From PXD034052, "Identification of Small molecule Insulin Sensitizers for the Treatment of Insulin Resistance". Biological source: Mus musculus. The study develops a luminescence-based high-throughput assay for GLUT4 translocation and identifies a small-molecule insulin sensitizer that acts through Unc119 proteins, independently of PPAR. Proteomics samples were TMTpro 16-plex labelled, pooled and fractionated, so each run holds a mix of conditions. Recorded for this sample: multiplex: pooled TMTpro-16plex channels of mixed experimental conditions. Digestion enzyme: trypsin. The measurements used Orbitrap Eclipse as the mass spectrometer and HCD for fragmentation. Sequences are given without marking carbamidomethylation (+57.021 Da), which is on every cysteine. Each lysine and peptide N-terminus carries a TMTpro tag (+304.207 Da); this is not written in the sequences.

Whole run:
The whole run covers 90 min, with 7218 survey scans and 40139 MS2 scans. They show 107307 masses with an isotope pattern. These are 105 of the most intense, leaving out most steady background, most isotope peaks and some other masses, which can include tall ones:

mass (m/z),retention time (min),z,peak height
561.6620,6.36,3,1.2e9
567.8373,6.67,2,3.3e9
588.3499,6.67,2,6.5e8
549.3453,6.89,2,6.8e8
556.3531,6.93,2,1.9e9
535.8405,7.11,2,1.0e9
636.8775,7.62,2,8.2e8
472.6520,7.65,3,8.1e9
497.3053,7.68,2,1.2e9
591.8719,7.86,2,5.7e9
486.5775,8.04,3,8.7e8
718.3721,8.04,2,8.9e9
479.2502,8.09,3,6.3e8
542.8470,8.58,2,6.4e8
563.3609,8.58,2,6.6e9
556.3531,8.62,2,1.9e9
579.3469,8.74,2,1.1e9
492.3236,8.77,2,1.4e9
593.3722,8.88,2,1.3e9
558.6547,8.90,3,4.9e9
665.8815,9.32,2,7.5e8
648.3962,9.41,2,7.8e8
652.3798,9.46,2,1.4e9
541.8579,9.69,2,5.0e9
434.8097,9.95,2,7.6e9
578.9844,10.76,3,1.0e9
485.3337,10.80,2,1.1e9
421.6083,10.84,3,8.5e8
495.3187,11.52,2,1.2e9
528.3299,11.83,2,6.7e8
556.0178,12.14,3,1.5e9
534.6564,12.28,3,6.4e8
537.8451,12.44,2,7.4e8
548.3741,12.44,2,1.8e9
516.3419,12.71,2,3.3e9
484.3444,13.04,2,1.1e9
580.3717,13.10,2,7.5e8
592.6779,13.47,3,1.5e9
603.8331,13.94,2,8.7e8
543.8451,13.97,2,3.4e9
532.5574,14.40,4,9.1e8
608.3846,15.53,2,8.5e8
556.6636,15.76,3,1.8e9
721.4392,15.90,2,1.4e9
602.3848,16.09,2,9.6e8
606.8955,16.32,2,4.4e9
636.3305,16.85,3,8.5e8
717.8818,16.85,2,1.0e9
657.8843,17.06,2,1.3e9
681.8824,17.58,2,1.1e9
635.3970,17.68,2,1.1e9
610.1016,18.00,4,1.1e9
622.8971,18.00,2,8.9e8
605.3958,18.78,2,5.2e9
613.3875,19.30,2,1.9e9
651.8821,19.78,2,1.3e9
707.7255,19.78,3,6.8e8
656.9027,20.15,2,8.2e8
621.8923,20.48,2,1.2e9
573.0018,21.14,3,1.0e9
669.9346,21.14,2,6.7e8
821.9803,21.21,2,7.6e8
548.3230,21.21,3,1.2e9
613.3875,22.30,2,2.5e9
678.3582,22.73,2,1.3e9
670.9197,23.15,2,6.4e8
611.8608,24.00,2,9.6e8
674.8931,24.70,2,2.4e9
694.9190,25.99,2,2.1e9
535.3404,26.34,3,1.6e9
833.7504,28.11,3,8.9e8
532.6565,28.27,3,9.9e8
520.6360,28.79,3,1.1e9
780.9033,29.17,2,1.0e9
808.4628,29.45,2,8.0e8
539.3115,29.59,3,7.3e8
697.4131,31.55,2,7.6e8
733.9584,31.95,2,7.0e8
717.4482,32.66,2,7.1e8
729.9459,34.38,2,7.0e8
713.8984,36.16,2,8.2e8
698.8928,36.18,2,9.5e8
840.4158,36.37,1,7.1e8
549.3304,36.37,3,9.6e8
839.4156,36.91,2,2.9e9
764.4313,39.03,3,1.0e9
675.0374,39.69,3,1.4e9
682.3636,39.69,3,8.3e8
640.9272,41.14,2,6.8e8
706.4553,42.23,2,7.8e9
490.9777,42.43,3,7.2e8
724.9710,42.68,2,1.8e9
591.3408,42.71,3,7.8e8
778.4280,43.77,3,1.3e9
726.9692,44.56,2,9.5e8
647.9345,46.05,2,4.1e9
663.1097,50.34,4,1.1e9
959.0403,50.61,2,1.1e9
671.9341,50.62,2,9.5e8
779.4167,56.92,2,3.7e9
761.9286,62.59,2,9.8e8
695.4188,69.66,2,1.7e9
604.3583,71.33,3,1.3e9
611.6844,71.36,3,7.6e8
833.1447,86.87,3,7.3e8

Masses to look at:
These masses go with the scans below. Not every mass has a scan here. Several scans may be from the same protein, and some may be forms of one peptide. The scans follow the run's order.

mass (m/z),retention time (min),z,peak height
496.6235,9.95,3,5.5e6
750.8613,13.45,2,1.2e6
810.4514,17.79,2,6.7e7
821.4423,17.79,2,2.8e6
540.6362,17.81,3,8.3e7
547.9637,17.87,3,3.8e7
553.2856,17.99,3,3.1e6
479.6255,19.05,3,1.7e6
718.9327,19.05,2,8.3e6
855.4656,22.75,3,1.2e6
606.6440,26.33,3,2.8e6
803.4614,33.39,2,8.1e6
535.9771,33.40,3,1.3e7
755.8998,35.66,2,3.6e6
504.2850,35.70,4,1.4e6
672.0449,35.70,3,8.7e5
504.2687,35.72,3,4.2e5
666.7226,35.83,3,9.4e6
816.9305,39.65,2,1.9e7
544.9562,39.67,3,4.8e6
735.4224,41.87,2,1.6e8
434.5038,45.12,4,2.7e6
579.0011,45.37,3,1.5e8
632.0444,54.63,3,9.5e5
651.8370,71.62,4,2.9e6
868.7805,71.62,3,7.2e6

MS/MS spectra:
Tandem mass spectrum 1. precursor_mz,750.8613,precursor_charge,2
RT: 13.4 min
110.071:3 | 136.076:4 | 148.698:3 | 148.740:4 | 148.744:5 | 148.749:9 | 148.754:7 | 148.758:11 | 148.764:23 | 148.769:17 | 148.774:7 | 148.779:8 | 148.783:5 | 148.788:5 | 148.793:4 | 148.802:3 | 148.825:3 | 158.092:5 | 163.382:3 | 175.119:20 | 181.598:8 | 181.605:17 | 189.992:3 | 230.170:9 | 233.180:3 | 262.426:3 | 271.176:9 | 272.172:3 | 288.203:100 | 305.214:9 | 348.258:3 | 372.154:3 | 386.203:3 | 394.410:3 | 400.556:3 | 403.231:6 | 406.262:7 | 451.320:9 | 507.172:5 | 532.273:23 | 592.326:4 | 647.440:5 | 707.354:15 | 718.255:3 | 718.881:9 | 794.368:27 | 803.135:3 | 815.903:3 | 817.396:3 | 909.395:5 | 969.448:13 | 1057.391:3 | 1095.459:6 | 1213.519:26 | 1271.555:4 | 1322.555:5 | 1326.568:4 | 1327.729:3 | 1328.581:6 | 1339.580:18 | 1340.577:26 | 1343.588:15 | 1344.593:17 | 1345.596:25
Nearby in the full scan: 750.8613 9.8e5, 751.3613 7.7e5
Best candidate: TGEDFDEDLR (prob. 99%)
Protein: Cytoplasmic dynein 1 heavy chain 1 (Dync1h1, Q9JHU4)
Peak assignments: y1-NH3 (158.092); y1 (175.119); y2-NH3 (271.176); y2 (288.203); tag ion (305.214); y3-NH3 (386.203); y3 (403.231); b1 (406.262); int EDFD (507.172); y4 (532.273); b3 (592.326); b4 (707.354); y6 (794.368); y7 (909.395); b6 (969.448); y9 (1095.459); b8 (1213.519)

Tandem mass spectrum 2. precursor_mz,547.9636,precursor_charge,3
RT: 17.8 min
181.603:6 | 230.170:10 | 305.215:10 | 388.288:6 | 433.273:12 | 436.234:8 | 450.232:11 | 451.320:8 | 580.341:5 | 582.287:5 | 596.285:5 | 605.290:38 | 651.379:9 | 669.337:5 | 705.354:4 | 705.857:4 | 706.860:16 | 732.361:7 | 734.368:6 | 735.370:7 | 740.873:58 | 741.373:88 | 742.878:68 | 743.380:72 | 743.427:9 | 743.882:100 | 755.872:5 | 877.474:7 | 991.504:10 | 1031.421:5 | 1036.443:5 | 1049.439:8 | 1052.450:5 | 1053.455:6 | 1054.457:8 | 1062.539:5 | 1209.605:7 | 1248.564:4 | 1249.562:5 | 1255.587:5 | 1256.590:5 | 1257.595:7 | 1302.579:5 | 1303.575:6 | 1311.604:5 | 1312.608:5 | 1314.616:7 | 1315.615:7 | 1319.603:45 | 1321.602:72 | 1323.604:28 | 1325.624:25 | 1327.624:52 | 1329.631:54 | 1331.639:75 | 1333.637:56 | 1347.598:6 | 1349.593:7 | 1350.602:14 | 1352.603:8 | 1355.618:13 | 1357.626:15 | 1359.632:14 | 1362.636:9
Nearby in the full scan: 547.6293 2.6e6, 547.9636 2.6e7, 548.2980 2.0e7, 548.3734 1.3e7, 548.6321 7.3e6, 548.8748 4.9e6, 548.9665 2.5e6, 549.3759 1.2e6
Best candidate: QFAPEYEK with a sodium ion in place of a proton (+21.982 Da) (unlocalised) (prob. 40%)
Protein: Protein disulfide-isomerase A4 (Pdia4, P08003), if the peptide is right
Peak assignments: tag ion (305.215); b1 (433.273); y1 (451.320); b2 (580.341); b3 (651.379); y3 (743.427); y5 (991.504); y7 (1209.605)

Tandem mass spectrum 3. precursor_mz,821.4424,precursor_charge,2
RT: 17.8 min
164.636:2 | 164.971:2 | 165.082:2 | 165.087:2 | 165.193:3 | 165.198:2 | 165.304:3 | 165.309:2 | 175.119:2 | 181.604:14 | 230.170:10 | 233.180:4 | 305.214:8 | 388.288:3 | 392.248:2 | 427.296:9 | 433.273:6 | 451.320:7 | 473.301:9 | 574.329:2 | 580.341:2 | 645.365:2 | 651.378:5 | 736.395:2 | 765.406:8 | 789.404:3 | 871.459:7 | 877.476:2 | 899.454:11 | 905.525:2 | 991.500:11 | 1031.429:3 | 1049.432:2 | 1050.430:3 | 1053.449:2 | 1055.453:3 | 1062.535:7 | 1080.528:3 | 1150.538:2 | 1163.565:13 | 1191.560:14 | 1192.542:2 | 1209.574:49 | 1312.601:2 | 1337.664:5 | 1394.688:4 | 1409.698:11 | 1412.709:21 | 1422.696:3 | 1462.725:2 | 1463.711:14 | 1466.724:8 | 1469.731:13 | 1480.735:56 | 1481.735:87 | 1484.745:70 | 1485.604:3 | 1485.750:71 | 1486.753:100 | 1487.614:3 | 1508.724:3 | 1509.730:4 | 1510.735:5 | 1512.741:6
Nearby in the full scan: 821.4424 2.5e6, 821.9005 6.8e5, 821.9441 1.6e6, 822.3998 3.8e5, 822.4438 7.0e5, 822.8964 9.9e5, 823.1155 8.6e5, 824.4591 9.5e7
Best candidate: QFAPEYEK + a sodium ion in place of a proton (+21.982 Da) (site open) (prob. 40%)
Protein: Protein disulfide-isomerase A4 (Pdia4, P08003), if the peptide is right
Peak assignments: tag ion (305.214); b1 (433.273); y1 (451.320); b2 (580.341); b3 (651.378); a5 (871.459); b5 (899.454); y5 (991.500); a7 (1163.565); b7 (1191.560)

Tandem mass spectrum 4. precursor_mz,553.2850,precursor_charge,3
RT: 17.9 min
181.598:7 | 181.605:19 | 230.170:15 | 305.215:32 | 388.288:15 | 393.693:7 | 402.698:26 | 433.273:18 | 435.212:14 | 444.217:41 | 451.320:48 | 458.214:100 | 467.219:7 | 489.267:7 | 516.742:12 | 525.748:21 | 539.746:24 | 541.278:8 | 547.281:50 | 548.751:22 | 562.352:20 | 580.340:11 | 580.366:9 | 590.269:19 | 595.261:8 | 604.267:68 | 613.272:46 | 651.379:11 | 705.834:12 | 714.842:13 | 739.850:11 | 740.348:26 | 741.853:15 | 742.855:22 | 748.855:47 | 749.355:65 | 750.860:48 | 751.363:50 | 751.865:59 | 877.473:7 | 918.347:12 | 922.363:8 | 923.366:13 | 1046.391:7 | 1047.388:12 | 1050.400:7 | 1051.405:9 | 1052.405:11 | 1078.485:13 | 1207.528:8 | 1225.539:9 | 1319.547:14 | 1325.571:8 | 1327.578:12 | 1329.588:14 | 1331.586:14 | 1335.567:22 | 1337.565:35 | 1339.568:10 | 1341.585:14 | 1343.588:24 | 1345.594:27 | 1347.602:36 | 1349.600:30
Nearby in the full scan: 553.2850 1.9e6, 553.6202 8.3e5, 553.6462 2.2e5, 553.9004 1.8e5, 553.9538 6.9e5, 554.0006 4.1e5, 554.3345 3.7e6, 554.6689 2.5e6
Best candidate: QFAPEYEK with a calcium ion in place of two protons (+37.947 Da); the site is not settled (prob. 40%)
Protein: Protein disulfide-isomerase A4 (Pdia4, P08003), if the peptide is right
Peak assignments: tag ion (305.215); b1 (433.273); y1 (451.320); p-H2O³⁺ (547.281); y2-H2O (562.352); b2 (580.340); y2 (580.366); b3 (651.379); b6 (1078.485); b7 (1207.528)

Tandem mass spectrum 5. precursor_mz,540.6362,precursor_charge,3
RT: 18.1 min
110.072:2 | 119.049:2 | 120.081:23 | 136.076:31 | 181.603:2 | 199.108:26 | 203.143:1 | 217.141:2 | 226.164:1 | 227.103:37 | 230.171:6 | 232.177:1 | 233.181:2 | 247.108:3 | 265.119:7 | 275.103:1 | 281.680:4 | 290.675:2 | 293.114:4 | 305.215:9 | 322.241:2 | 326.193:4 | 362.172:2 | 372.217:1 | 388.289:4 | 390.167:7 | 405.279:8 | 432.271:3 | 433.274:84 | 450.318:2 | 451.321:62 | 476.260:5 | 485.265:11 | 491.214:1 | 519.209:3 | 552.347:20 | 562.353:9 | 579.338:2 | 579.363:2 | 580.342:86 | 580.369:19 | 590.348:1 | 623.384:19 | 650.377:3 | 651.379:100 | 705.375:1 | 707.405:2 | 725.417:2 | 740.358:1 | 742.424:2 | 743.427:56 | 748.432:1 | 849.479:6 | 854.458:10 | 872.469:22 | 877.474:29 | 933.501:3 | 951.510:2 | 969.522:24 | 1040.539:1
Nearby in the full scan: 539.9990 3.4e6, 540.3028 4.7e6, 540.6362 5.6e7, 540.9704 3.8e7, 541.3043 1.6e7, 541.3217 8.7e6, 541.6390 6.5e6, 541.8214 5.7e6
Best candidate: QFAPEYEK (prob. 99%)
Protein: Protein disulfide-isomerase A4 (Pdia4, P08003)
Peak assignments: Imm-F (120.081); Imm-Y (136.076); int PE-CO (199.108); y1²⁺ (226.164); int PE (227.103); int EY-CO (265.119); int EY-H2O (275.103); y2-H2O²⁺ (281.680); int EY (293.114); tag ion (305.215); y3²⁺ (372.217); int PEY (390.167); a1 (405.279); b1 (433.274); y1 (451.321); y5-H2O²⁺ (476.260); y5²⁺ (485.265); int PEYE (519.209); a2 (552.347); y2-H2O (562.353); b2 (580.342); y2 (580.369); a3 (623.384); b3 (651.379); y3-H2O (725.417); y3 (743.427); b4 (748.432); a5 (849.479); y4-H2O (854.458); y4 (872.469); b5 (877.474); y5-H2O (951.510); y5 (969.522); b6 (1040.539)

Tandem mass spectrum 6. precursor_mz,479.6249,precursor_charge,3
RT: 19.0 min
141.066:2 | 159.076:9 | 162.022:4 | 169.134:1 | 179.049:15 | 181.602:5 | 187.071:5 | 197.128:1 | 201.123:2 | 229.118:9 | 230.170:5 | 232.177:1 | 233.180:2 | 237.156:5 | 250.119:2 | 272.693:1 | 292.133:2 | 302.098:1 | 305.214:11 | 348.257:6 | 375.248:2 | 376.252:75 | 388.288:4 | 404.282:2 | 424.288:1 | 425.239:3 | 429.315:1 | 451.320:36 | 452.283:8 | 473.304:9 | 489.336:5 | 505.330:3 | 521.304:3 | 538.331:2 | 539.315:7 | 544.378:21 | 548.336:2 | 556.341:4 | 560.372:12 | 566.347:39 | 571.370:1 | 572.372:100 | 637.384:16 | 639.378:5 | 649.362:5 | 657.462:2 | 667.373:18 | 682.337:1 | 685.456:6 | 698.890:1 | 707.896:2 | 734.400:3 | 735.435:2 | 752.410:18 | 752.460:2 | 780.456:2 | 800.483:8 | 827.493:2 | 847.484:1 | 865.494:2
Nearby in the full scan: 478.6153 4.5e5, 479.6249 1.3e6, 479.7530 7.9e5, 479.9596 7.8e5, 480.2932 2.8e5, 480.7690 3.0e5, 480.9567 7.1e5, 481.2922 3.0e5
Best candidate: APVIDADK (prob. 99%)
Protein: Cytoplasmic dynein 1 heavy chain 1 (Dync1h1, Q9JHU4)
Peak assignments: int DA-CO (159.076); int PV-CO (169.134); int DA (187.071); int PV (197.128); int ID-CO (201.123); int ID (229.118); int DAD (302.098); tag ion (305.214); a1 (348.257); b1 (376.252); int PVID (425.239); y1 (451.320); b2 (473.304); a3 (544.378); y2-H2O (548.336); y2 (566.347); b3 (572.372); y3 (637.384); a4 (657.462); b4 (685.456); y4-H2O (734.400); y4 (752.410); b5 (800.483); y5-H2O (847.484); y5 (865.494)

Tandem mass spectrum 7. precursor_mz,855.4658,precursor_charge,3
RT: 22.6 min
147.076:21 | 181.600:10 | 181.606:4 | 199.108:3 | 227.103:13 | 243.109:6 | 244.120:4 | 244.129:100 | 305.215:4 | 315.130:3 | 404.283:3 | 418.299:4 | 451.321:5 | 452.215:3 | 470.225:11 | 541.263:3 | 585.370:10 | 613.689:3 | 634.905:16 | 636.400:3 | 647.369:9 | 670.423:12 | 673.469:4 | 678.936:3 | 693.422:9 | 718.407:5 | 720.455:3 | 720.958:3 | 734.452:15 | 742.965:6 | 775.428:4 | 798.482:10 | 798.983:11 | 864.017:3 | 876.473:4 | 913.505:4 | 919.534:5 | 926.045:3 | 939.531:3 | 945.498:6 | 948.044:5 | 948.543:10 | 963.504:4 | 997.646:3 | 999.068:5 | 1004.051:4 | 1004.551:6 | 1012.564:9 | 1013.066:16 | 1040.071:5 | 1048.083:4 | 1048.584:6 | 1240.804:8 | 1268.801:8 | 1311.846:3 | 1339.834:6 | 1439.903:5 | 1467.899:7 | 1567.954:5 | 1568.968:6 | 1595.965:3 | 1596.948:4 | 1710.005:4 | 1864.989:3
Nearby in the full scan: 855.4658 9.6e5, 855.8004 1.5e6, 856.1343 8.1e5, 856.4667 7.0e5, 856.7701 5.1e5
Best candidate: VLRPQVTAVAQQNQGEAPEPQ (prob. 99%)
Protein: Cytoplasmic dynein 1 heavy chain 1 (Dync1h1, Q9JHU4)
Peak assignments: y1 (147.076); y2-NH3 (227.103); int QN (243.109); y2 (244.129); tag ion (305.215); int QGE (315.130); b1 (404.283); y4-H2O (452.215); y4 (470.225); y5 (541.263); b8²⁺ (585.370); b9²⁺ (634.905); b10²⁺ (670.423); b3 (673.469); b11²⁺ (734.452); b12²⁺ (798.482); b12²⁺ M+1 (798.983); b14²⁺ (919.534); b15-NH3²⁺ (939.531); b15²⁺ (948.044); b15²⁺ M+1 (948.543); b6 (997.646); b16-NH3²⁺ (1004.051); b16-NH3²⁺ M+1 (1004.551); b16²⁺ (1012.564); b16²⁺ M+1 (1013.066); b17²⁺ (1048.083); b17²⁺ M+1 (1048.584); a9 (1240.804); b9 (1268.801); a10 (1311.846); b10 (1339.834); a11 (1439.903); b11 (1467.899); a12 (1567.954); a12 M+1 (1568.968); b12 (1595.965); b13 (1710.005)

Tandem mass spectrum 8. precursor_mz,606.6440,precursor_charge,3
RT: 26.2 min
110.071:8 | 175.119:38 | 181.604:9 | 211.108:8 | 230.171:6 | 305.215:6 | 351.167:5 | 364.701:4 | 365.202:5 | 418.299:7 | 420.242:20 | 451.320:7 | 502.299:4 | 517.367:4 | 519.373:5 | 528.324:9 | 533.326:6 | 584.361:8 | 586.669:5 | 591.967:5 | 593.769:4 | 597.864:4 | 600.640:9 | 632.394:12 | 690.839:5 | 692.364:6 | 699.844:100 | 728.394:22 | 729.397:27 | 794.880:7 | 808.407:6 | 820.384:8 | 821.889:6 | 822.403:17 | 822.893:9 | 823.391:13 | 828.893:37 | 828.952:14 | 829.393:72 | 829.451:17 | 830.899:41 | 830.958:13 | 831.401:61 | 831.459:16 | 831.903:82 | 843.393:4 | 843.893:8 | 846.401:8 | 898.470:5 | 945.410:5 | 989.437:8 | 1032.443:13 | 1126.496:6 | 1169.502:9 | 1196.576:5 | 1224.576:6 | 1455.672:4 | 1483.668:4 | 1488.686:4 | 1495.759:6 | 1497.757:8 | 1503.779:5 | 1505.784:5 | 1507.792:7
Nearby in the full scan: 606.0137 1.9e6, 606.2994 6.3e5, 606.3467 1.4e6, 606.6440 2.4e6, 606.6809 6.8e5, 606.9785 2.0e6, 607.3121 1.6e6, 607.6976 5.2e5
Best candidate: no confident match

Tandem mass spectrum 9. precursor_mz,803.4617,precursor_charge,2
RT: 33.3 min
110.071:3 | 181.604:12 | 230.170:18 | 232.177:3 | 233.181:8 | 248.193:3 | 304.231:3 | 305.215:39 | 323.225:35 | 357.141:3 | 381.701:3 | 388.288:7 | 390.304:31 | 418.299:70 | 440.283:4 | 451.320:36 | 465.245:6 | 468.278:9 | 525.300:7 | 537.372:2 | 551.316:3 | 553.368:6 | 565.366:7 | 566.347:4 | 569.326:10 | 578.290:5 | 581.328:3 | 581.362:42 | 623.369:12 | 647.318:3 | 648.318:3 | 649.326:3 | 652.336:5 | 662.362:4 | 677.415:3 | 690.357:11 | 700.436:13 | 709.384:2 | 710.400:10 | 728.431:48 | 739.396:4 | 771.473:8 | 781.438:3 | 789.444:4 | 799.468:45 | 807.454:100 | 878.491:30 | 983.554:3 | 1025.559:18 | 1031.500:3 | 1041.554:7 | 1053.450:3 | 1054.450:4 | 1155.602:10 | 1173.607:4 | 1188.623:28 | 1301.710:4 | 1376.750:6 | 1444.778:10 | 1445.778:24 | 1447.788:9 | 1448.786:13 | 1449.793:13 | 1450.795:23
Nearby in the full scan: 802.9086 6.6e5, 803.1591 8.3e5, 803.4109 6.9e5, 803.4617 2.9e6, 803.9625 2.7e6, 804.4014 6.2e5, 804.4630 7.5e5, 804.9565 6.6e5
Best candidate: IYFAPSGDK (prob. 99%)
Protein: Protein disulfide-isomerase A4 (Pdia4, P08003)
Peak assignments: tag ion (305.215); int PSGD (357.141); a1 (390.304); b1 (418.299); y1 (451.320); a2 (553.368); y2 (566.347); b2 (581.362); y3 (623.369); a3 (700.436); y4 (710.400); b3 (728.431); a4 (771.473); y5-H2O (789.444); b4 (799.468); y5 (807.454); y6 (878.491); b6 (983.554); y7 (1025.559); b8 (1155.602); y8 (1188.623)

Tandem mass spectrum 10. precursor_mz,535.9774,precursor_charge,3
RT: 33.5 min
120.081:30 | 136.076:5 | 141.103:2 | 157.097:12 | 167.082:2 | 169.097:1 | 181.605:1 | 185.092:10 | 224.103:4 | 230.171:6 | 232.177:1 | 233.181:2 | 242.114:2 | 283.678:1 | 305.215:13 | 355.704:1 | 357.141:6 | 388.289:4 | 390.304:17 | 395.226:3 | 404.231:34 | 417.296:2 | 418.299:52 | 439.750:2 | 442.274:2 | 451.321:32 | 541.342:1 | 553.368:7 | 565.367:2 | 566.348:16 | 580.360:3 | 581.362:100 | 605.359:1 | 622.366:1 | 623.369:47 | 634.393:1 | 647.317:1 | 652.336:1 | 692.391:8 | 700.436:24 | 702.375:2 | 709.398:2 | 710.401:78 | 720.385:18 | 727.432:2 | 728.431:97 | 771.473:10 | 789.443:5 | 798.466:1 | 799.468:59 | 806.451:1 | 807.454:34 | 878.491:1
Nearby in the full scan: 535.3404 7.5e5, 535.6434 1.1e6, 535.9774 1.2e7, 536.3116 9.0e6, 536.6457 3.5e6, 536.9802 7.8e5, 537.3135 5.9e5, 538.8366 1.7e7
The same neutral mass as scan 9, at another charge and at about the same time. The peaks in common include scan 9's b3, b4, y1, y2, y3, y4, y5 and y6.
Best candidate: IYFAPSGDK (prob. 99%)
Protein: Protein disulfide-isomerase A4 (Pdia4, P08003)
Peak assignments: Imm-F (120.081); Imm-Y (136.076); int AP-CO (141.103); int PS-CO (157.097); int PS-H2O (167.082); int AP (169.097); int PS (185.092); int PSG-H2O (224.103); int PSG (242.114); y2²⁺ (283.678); tag ion (305.215); y4²⁺ (355.704); int PSGD (357.141); a1 (390.304); y5-H2O²⁺ (395.226); y5²⁺ (404.231); b1 (418.299); y6²⁺ (439.750); y1 (451.321); a2 (553.368); y2 (566.348); b2 (581.362); y3-H2O (605.359); y3 (623.369); y4-H2O (692.391); a3 (700.436); y4 (710.401); b3 (728.431); a4 (771.473); y5-H2O (789.443); b4 (799.468); y5 (807.454); y6 (878.491)

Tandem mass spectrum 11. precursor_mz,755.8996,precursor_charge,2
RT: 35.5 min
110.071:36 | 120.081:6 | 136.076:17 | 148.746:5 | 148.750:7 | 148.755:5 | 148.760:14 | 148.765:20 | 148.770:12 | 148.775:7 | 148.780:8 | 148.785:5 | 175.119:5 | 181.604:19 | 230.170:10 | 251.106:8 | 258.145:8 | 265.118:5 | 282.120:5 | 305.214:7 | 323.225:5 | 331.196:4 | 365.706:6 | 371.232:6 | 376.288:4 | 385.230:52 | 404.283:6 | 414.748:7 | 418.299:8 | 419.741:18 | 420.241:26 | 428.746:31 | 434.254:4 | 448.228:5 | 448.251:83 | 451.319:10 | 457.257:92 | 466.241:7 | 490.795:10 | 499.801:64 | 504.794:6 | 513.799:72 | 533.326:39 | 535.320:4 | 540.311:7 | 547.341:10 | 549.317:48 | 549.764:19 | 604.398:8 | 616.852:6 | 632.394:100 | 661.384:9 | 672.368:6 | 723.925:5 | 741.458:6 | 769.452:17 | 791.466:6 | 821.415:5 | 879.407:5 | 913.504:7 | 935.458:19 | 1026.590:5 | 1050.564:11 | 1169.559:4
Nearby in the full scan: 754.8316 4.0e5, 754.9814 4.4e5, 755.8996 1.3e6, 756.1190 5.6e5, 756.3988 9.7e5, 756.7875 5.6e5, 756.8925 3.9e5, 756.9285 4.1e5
Best candidate: DIVHSGLAYTM (prob. 99%)
Protein: Glutamate dehydrogenase 1, mitochondrial (Glud1, P26443)
Peak assignments: Imm-H (110.071); Imm-Y (136.076); y2 (251.106); int SGL (258.145); int YT (265.118); int HSG (282.120); tag ion (305.214); b5-H2O²⁺ (419.741); b1 (420.241); b5²⁺ (428.746); b6-H2O²⁺ (448.251); b6²⁺ (457.257); b7-H2O²⁺ (504.794); b7²⁺ (513.799); b2 (533.326); b8-H2O²⁺ (540.311); b8²⁺ (549.317); a3 (604.398); b3 (632.394); b10-H2O²⁺ (672.368); a4 (741.458); b4 (769.452); y8 (879.407); b6 (913.504); b7 (1026.590)

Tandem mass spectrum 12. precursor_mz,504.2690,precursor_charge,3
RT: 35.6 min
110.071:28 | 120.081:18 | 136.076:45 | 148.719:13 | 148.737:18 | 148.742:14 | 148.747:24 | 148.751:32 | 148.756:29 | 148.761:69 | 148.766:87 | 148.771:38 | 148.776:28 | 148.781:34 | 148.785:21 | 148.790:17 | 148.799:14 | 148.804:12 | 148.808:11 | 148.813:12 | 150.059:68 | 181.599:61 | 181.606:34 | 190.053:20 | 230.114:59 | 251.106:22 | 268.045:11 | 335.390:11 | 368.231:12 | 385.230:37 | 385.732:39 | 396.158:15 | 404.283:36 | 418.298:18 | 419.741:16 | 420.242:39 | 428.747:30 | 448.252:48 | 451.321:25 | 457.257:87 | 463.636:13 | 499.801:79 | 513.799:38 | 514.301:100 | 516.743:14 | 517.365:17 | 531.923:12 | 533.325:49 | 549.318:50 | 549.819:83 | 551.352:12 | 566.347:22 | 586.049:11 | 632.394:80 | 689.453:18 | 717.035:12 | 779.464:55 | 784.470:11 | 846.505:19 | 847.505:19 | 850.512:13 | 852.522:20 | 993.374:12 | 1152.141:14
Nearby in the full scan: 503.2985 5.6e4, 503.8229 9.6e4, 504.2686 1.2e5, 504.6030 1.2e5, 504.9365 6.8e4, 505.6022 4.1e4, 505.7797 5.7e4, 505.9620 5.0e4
The same neutral mass as scan 11, at another charge and at about the same time. The peaks in common include that scan's b1, b2, b3, b5²⁺, b6²⁺, b7²⁺, b8²⁺ and y2.
Best candidate: DIVHSGLAYTM (prob. 99%)
Protein: Glutamate dehydrogenase 1, mitochondrial (Glud1, P26443)
Peak assignments: Imm-H (110.071); Imm-Y (136.076); y1 (150.059); y2 (251.106); b4²⁺ (385.230); y3-H2O (396.158); b5-H2O²⁺ (419.741); b1 (420.242); b5²⁺ (428.747); b6-H2O²⁺ (448.252); b6²⁺ (457.257); b7²⁺ (513.799); b2 (533.325); b8²⁺ (549.318); b3 (632.394)

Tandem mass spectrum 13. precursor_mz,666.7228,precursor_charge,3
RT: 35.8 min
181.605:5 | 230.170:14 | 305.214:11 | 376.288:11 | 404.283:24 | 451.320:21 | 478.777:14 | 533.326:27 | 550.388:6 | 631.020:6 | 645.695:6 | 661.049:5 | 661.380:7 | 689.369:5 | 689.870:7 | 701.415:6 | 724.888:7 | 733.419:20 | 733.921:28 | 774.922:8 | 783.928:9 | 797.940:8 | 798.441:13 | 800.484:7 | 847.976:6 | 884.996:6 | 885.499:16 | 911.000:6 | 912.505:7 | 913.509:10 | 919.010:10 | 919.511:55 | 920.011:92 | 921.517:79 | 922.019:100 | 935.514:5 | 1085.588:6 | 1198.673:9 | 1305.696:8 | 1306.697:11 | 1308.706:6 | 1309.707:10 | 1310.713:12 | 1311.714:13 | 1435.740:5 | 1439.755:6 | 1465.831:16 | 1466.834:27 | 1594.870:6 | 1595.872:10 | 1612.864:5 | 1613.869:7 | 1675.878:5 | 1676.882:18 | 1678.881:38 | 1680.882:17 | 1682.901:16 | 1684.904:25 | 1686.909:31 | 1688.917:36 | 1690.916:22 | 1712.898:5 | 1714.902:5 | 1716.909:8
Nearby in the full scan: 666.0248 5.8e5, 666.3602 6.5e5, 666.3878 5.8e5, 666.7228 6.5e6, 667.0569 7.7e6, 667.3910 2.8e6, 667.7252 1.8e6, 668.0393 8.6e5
Best candidate: no reliable match

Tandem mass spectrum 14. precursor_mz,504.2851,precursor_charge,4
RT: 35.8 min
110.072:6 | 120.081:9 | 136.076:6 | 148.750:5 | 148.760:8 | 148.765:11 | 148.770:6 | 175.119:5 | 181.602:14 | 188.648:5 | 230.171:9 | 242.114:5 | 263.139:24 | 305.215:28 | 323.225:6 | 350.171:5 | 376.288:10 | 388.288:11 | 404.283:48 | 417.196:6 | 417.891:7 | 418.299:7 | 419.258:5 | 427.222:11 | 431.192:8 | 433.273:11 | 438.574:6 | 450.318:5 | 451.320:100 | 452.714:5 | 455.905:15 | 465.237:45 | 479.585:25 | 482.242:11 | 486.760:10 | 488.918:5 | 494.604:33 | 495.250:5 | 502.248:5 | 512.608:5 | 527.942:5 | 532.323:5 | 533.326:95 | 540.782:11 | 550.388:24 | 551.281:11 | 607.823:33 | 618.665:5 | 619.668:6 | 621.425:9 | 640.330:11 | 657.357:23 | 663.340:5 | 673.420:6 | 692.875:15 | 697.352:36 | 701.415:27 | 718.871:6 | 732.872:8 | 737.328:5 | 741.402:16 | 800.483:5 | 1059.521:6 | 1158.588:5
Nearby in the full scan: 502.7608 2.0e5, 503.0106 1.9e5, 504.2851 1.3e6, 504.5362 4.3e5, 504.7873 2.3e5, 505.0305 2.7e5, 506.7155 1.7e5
Best candidate: VEPAVIEAQNAVK + a calcium ion in place of two protons (+37.947 Da) (site open) (prob. 90%)
Protein: Cytoplasmic dynein 1 heavy chain 1 (Dync1h1, Q9JHU4)
Peak assignments: tag ion (305.215); a1 (376.288); b1 (404.283); y1 (451.320); b2 (533.326); y2 (550.388); y7²⁺ (551.281); y8²⁺ (607.823); y3 (621.425); y9²⁺ (657.357); a4 (673.420); y10²⁺ (692.875); b4 (701.415); y11²⁺ (741.402); b5 (800.483)

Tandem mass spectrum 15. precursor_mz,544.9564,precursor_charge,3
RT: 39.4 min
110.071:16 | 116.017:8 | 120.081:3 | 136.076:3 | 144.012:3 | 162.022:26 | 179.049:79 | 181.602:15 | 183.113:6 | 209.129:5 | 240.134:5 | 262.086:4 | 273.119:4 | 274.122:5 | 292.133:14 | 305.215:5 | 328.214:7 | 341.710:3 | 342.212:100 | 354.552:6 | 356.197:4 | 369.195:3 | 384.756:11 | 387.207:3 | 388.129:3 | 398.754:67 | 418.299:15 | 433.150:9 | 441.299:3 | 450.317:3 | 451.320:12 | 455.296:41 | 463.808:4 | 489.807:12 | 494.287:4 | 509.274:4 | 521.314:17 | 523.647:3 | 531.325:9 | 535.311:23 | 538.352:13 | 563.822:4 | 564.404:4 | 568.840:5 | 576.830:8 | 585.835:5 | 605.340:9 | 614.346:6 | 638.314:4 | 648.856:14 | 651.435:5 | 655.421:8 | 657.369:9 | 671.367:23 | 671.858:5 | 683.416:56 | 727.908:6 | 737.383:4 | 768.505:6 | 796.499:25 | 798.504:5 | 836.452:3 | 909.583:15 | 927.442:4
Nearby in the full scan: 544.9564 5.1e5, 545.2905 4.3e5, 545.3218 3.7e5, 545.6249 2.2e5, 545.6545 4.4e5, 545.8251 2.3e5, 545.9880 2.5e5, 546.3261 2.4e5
Best candidate: IQHILCTGNLC (prob. 99%)
Protein: Vacuolar protein sorting-associated protein 29 (Vps29, Q9QZ88)
Peak assignments: Imm-H (110.071); y1 (179.049); int CT (262.086); int TGN (273.119); y2-H2O (274.122); y2 (292.133); tag ion (305.215); b3²⁺ (342.212); int ILC (387.207); b4²⁺ (398.754); b1 (418.299); int CTGN (433.150); b5²⁺ (455.296); b6²⁺ (535.311); b7-H2O²⁺ (576.830); b7²⁺ (585.835); b8-H2O²⁺ (605.340); b8²⁺ (614.346); a3 (655.421); b9²⁺ (671.367); b3 (683.416); b10²⁺ (727.908); a4 (768.505); b4 (796.499); b5 (909.583)

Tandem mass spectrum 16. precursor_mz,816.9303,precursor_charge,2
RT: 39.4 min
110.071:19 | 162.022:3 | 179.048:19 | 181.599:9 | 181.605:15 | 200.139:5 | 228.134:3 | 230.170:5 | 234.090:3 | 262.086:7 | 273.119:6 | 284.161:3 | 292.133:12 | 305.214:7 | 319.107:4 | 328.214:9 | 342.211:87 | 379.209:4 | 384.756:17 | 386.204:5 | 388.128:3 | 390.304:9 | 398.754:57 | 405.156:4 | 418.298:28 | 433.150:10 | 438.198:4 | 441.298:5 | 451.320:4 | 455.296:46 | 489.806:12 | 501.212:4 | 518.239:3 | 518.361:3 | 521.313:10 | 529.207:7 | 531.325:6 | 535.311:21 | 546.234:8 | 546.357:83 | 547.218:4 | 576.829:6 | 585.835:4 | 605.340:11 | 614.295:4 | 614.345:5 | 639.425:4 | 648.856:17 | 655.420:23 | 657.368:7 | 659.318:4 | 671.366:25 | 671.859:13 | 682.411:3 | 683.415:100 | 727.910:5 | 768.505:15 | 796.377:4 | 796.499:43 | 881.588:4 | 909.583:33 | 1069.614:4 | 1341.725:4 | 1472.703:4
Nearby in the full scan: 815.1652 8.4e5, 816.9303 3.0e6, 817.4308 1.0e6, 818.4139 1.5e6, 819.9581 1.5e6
Same neutral mass as scan 15, in a different charge state and at about the same time. Shared peaks include that scan's b5²⁺, b6²⁺, b7²⁺, b8²⁺, b9²⁺, b10²⁺, y1 and y2.
Best candidate: IQHILCTGNLC (prob. 99%)
Protein: Vacuolar protein sorting-associated protein 29 (Vps29, Q9QZ88)
Peak assignments: Imm-H (110.071); y1 (179.048); int NL-CO (200.139); int NL (228.134); int CT-CO (234.090); int CT (262.086); int TGN (273.119); y2 (292.133); tag ion (305.214); int CTG (319.107); int QHI (379.209); int TGNL (386.204); a1 (390.304); b1 (418.298); int CTGN (433.150); b5²⁺ (455.296); a2 (518.361); b6²⁺ (535.311); y5-H2O (546.234); b2 (546.357); y5-NH3 (547.218); b7-H2O²⁺ (576.829); b7²⁺ (585.835); b8-H2O²⁺ (605.340); b8²⁺ (614.345); a3 (655.420); b9²⁺ (671.366); b3 (683.415); b10²⁺ (727.910); a4 (768.505); b4 (796.499); a5 (881.588); b5 (909.583); b6 (1069.614); b9 (1341.725)

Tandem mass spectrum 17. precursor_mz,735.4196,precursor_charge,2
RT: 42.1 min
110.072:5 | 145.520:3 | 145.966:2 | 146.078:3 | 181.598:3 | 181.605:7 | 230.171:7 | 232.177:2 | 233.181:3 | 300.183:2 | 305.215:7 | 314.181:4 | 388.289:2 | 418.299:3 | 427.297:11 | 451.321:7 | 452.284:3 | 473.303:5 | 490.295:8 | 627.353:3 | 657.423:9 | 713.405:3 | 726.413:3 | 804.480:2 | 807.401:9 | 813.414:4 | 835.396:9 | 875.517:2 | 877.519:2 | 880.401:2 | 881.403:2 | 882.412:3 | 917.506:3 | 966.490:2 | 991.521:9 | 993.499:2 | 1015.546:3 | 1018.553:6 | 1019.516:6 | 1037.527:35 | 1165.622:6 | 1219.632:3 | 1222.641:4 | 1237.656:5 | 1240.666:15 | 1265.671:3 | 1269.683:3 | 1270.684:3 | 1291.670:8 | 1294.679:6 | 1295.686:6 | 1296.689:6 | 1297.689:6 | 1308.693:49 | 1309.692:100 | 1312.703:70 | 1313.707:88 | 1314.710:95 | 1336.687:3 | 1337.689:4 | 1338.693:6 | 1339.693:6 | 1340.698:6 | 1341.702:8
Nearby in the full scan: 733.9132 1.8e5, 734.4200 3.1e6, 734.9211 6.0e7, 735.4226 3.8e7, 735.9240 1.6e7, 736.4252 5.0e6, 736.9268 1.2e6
Best candidate: FTMELAK plus a sodium ion in place of a proton (+21.982 Da), site not determined (prob. 40%)
Protein: Glutamate dehydrogenase 1, mitochondrial (Glud1, P26443), if the peptide is right
Peak assignments: tag ion (305.215); y1 (451.321); b1 (452.284); p-H2O²⁺ (726.413); a4 (807.401); b4 (835.396); y5 (917.506); a6 (991.521); y6 (1018.553); b6 (1019.516)

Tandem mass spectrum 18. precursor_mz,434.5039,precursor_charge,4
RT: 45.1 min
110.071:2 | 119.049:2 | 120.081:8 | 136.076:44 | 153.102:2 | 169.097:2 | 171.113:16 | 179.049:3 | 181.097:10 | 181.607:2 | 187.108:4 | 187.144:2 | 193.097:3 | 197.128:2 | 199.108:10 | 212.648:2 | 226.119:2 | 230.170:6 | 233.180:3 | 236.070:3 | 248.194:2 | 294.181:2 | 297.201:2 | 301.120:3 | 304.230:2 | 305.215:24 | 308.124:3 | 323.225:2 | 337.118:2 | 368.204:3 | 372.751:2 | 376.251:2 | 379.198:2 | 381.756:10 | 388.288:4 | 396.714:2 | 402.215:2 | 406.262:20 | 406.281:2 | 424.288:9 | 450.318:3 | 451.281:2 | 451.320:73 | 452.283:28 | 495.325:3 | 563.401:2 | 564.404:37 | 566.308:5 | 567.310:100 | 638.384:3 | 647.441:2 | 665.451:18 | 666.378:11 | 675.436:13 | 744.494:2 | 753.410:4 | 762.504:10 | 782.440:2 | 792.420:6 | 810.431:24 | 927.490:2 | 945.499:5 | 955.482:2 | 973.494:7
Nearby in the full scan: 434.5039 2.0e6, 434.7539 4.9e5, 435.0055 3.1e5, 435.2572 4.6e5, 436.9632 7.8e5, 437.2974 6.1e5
Best candidate: FDVSGYPTIK (prob. 50%); alternatively FDVSGYPTLK (prob. 50%)
Protein: Protein disulfide-isomerase A4 (Pdia4, P08003)
Peak assignments under the best match: Imm-F (120.081); Imm-Y (136.076); int VS-H2O (169.097); int PT-CO (171.113); int PT-H2O (181.097); int VS (187.108); int PT (199.108); tag ion (305.215); int SGY (308.124); y4-H2O²⁺ (372.751); y4²⁺ (381.756); a1 (424.288); y1 (451.320); b1 (452.283); y2 (564.404); b2 (567.310); a3 (638.384); y3-H2O (647.441); y3 (665.451); b3 (666.378); y4-H2O (744.494); b4 (753.410); y4 (762.504); a5 (782.440); b5-H2O (792.420); b5 (810.431); a6 (945.499); b6-H2O (955.482); b6 (973.494)

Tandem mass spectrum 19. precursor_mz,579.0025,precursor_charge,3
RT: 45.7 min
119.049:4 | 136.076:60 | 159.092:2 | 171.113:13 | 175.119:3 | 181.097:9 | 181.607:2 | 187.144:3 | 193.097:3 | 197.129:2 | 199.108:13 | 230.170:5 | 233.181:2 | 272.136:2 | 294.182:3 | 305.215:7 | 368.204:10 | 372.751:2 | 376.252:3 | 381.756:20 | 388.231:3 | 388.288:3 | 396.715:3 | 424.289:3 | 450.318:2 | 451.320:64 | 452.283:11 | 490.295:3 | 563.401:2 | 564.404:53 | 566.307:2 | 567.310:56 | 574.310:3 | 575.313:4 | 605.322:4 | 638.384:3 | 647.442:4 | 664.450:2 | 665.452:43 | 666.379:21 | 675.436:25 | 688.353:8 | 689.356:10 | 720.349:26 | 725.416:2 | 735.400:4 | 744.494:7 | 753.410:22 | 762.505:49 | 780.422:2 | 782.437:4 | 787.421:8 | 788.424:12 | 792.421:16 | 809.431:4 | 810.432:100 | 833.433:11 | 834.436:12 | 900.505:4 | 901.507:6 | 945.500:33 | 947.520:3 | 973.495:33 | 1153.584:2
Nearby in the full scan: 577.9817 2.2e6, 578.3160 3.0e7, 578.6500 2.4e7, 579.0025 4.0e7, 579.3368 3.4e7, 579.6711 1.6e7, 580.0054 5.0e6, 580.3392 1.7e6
Best candidate: FDVSGYPTIK (prob. 50%); alternatively FDVSGYPTLK (prob. 50%)
Protein: Protein disulfide-isomerase A4 (Pdia4, P08003)
Peak assignments under the best match: Imm-Y (136.076); int PT-CO (171.113); int PT-H2O (181.097); int PT (199.108); tag ion (305.215); y4-H2O²⁺ (372.751); y4²⁺ (381.756); a1 (424.289); y1 (451.320); b1 (452.283); y2 (564.404); b2 (567.310); a3 (638.384); y3-H2O (647.442); y3 (665.452); b3 (666.379); a4 (725.416); b4-H2O (735.400); y4-H2O (744.494); b4 (753.410); y4 (762.505); a5 (782.437); b5-H2O (792.421); b5 (810.432); a6 (945.500); b6 (973.495); b8-H2O (1153.584)

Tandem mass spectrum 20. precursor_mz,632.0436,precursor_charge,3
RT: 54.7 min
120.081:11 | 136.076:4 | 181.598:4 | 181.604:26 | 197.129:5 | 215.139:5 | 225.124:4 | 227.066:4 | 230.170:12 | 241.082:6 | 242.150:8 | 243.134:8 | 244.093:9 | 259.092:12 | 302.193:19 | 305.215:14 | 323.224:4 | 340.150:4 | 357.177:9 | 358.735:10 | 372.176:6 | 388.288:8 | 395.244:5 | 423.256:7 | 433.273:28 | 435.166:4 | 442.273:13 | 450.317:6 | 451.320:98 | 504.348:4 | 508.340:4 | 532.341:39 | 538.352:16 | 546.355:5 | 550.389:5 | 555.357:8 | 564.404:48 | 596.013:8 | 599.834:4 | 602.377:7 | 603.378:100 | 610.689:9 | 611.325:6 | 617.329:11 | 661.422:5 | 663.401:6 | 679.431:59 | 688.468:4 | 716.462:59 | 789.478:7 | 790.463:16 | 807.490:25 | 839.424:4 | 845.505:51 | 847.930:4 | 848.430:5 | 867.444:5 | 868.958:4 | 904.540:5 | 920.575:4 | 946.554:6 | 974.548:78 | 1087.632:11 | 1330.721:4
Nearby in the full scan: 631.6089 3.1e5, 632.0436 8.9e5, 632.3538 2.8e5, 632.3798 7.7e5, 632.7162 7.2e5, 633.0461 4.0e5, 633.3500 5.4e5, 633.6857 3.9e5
Best candidate: QVALEELQDLK (prob. 99%)
Protein: Cytoplasmic dynein 1 heavy chain 1 (Dync1h1, Q9JHU4)
Peak assignments: int LE-CO (215.139); int LE-H2O (225.124); int EE-H2O (241.082); int LQ (242.150); int LE (243.134); int QD (244.093); int EE (259.092); tag ion (305.215); int LQD (357.177); int LEE (372.176); y4-H2O²⁺ (395.244); b1 (433.273); y1 (451.320); a2 (504.348); b2 (532.341); y2 (564.404); b3 (603.378); y3-H2O (661.422); y3 (679.431); a4 (688.468); b4 (716.462); y4-H2O (789.478); y4-NH3 (790.463); y4 (807.490); b5 (845.505); y5 (920.575); a6 (946.554); b6 (974.548); b7 (1087.632); b9 (1330.721)

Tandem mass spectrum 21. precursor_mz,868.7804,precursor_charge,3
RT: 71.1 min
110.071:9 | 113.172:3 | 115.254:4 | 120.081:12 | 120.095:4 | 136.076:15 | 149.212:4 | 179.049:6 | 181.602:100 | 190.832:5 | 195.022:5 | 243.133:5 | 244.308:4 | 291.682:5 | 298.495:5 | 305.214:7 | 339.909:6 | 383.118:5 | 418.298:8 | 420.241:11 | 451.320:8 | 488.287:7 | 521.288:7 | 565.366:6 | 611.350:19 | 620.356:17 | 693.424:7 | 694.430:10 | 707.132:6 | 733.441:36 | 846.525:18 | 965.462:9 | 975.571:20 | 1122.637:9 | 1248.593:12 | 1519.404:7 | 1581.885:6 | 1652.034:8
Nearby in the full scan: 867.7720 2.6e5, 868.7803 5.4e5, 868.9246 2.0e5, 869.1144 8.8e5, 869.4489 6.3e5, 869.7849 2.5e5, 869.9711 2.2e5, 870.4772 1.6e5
Best candidate: DTVLLEFYAPWCGHCK (prob. 99%)
Protein: Protein disulfide-isomerase A4 (Pdia4, P08003)
Peak assignments: Imm-H (110.071); Imm-F (120.081); Imm-Y (136.076); int LE (243.133); tag ion (305.214); b1 (420.241); y1 (451.320); b2 (521.288); y2 (611.350); b3 (620.356); b4 (733.441); b5 (846.525); y5 (965.462); b6 (975.571); b7 (1122.637); y7 (1248.593)

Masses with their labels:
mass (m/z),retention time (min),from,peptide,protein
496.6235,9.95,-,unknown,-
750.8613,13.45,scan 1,TGEDFDEDLR,Dync1h1
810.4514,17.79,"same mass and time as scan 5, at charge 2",QFAPEYEK,Pdia4
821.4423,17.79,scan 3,QFAPEYEK + a sodium ion in place of a proton (+21.982 Da) (site open) (only a guess),"Pdia4, if the peptide is right"
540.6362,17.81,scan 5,QFAPEYEK,Pdia4
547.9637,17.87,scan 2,QFAPEYEK with a sodium ion in place of a proton (+21.982 Da) (unlocalised) (only a guess),"Pdia4, if the peptide is right"
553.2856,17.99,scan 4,QFAPEYEK + a calcium ion in place of two protons (+37.947 Da) (site open) (only a guess),"Pdia4, if the peptide is right"
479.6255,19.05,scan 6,APVIDADK,Dync1h1
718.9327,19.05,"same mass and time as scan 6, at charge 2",APVIDADK,Dync1h1
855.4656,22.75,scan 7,VLRPQVTAVAQQNQGEAPEPQ,Dync1h1
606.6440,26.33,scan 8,unknown,-
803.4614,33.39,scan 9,IYFAPSGDK,Pdia4
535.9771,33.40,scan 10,IYFAPSGDK,Pdia4
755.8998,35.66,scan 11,DIVHSGLAYTM,Glud1
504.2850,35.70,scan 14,"VEPAVIEAQNAVK plus a calcium ion in place of two protons (+37.947 Da), site not determined",Dync1h1
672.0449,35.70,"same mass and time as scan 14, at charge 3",VEPAVIEAQNAVK with a calcium ion in place of two protons (+37.947 Da) (unlocalised),Dync1h1
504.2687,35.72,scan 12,DIVHSGLAYTM,Glud1
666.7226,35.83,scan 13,unknown,-
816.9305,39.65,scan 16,IQHILCTGNLC,Vps29
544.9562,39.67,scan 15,IQHILCTGNLC,Vps29
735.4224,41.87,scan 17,FTMELAK with a sodium ion in place of a proton (+21.982 Da); the site is not settled (only a guess),"Glud1, if the peptide is right"
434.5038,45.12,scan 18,FDVSGYPTIK (I or L uncertain),Pdia4
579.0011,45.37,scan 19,FDVSGYPTIK (I or L uncertain),Pdia4
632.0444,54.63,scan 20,QVALEELQDLK,Dync1h1
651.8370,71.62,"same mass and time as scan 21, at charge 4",DTVLLEFYAPWCGHCK,Pdia4
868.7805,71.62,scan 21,DTVLLEFYAPWCGHCK,Pdia4

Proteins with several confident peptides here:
- Scans 1, 6, 7, 14 and 20: 5 peptides of Cytoplasmic dynein 1 heavy chain 1 (Dync1h1, Q9JHU4). These scans cover residues 120-127, 481-501, 1318-1328, 2966-2975 and 3283-3295 of its 4644 residues.
- Scans 5, 9, 10, 18, 19 and 21: 4 peptides of Protein disulfide-isomerase A4 (Pdia4, P08003). These scans cover residues 73-96, 125-134 and 596-604 of its 638 residues. Scans 2, 3 and 4 may belong here too.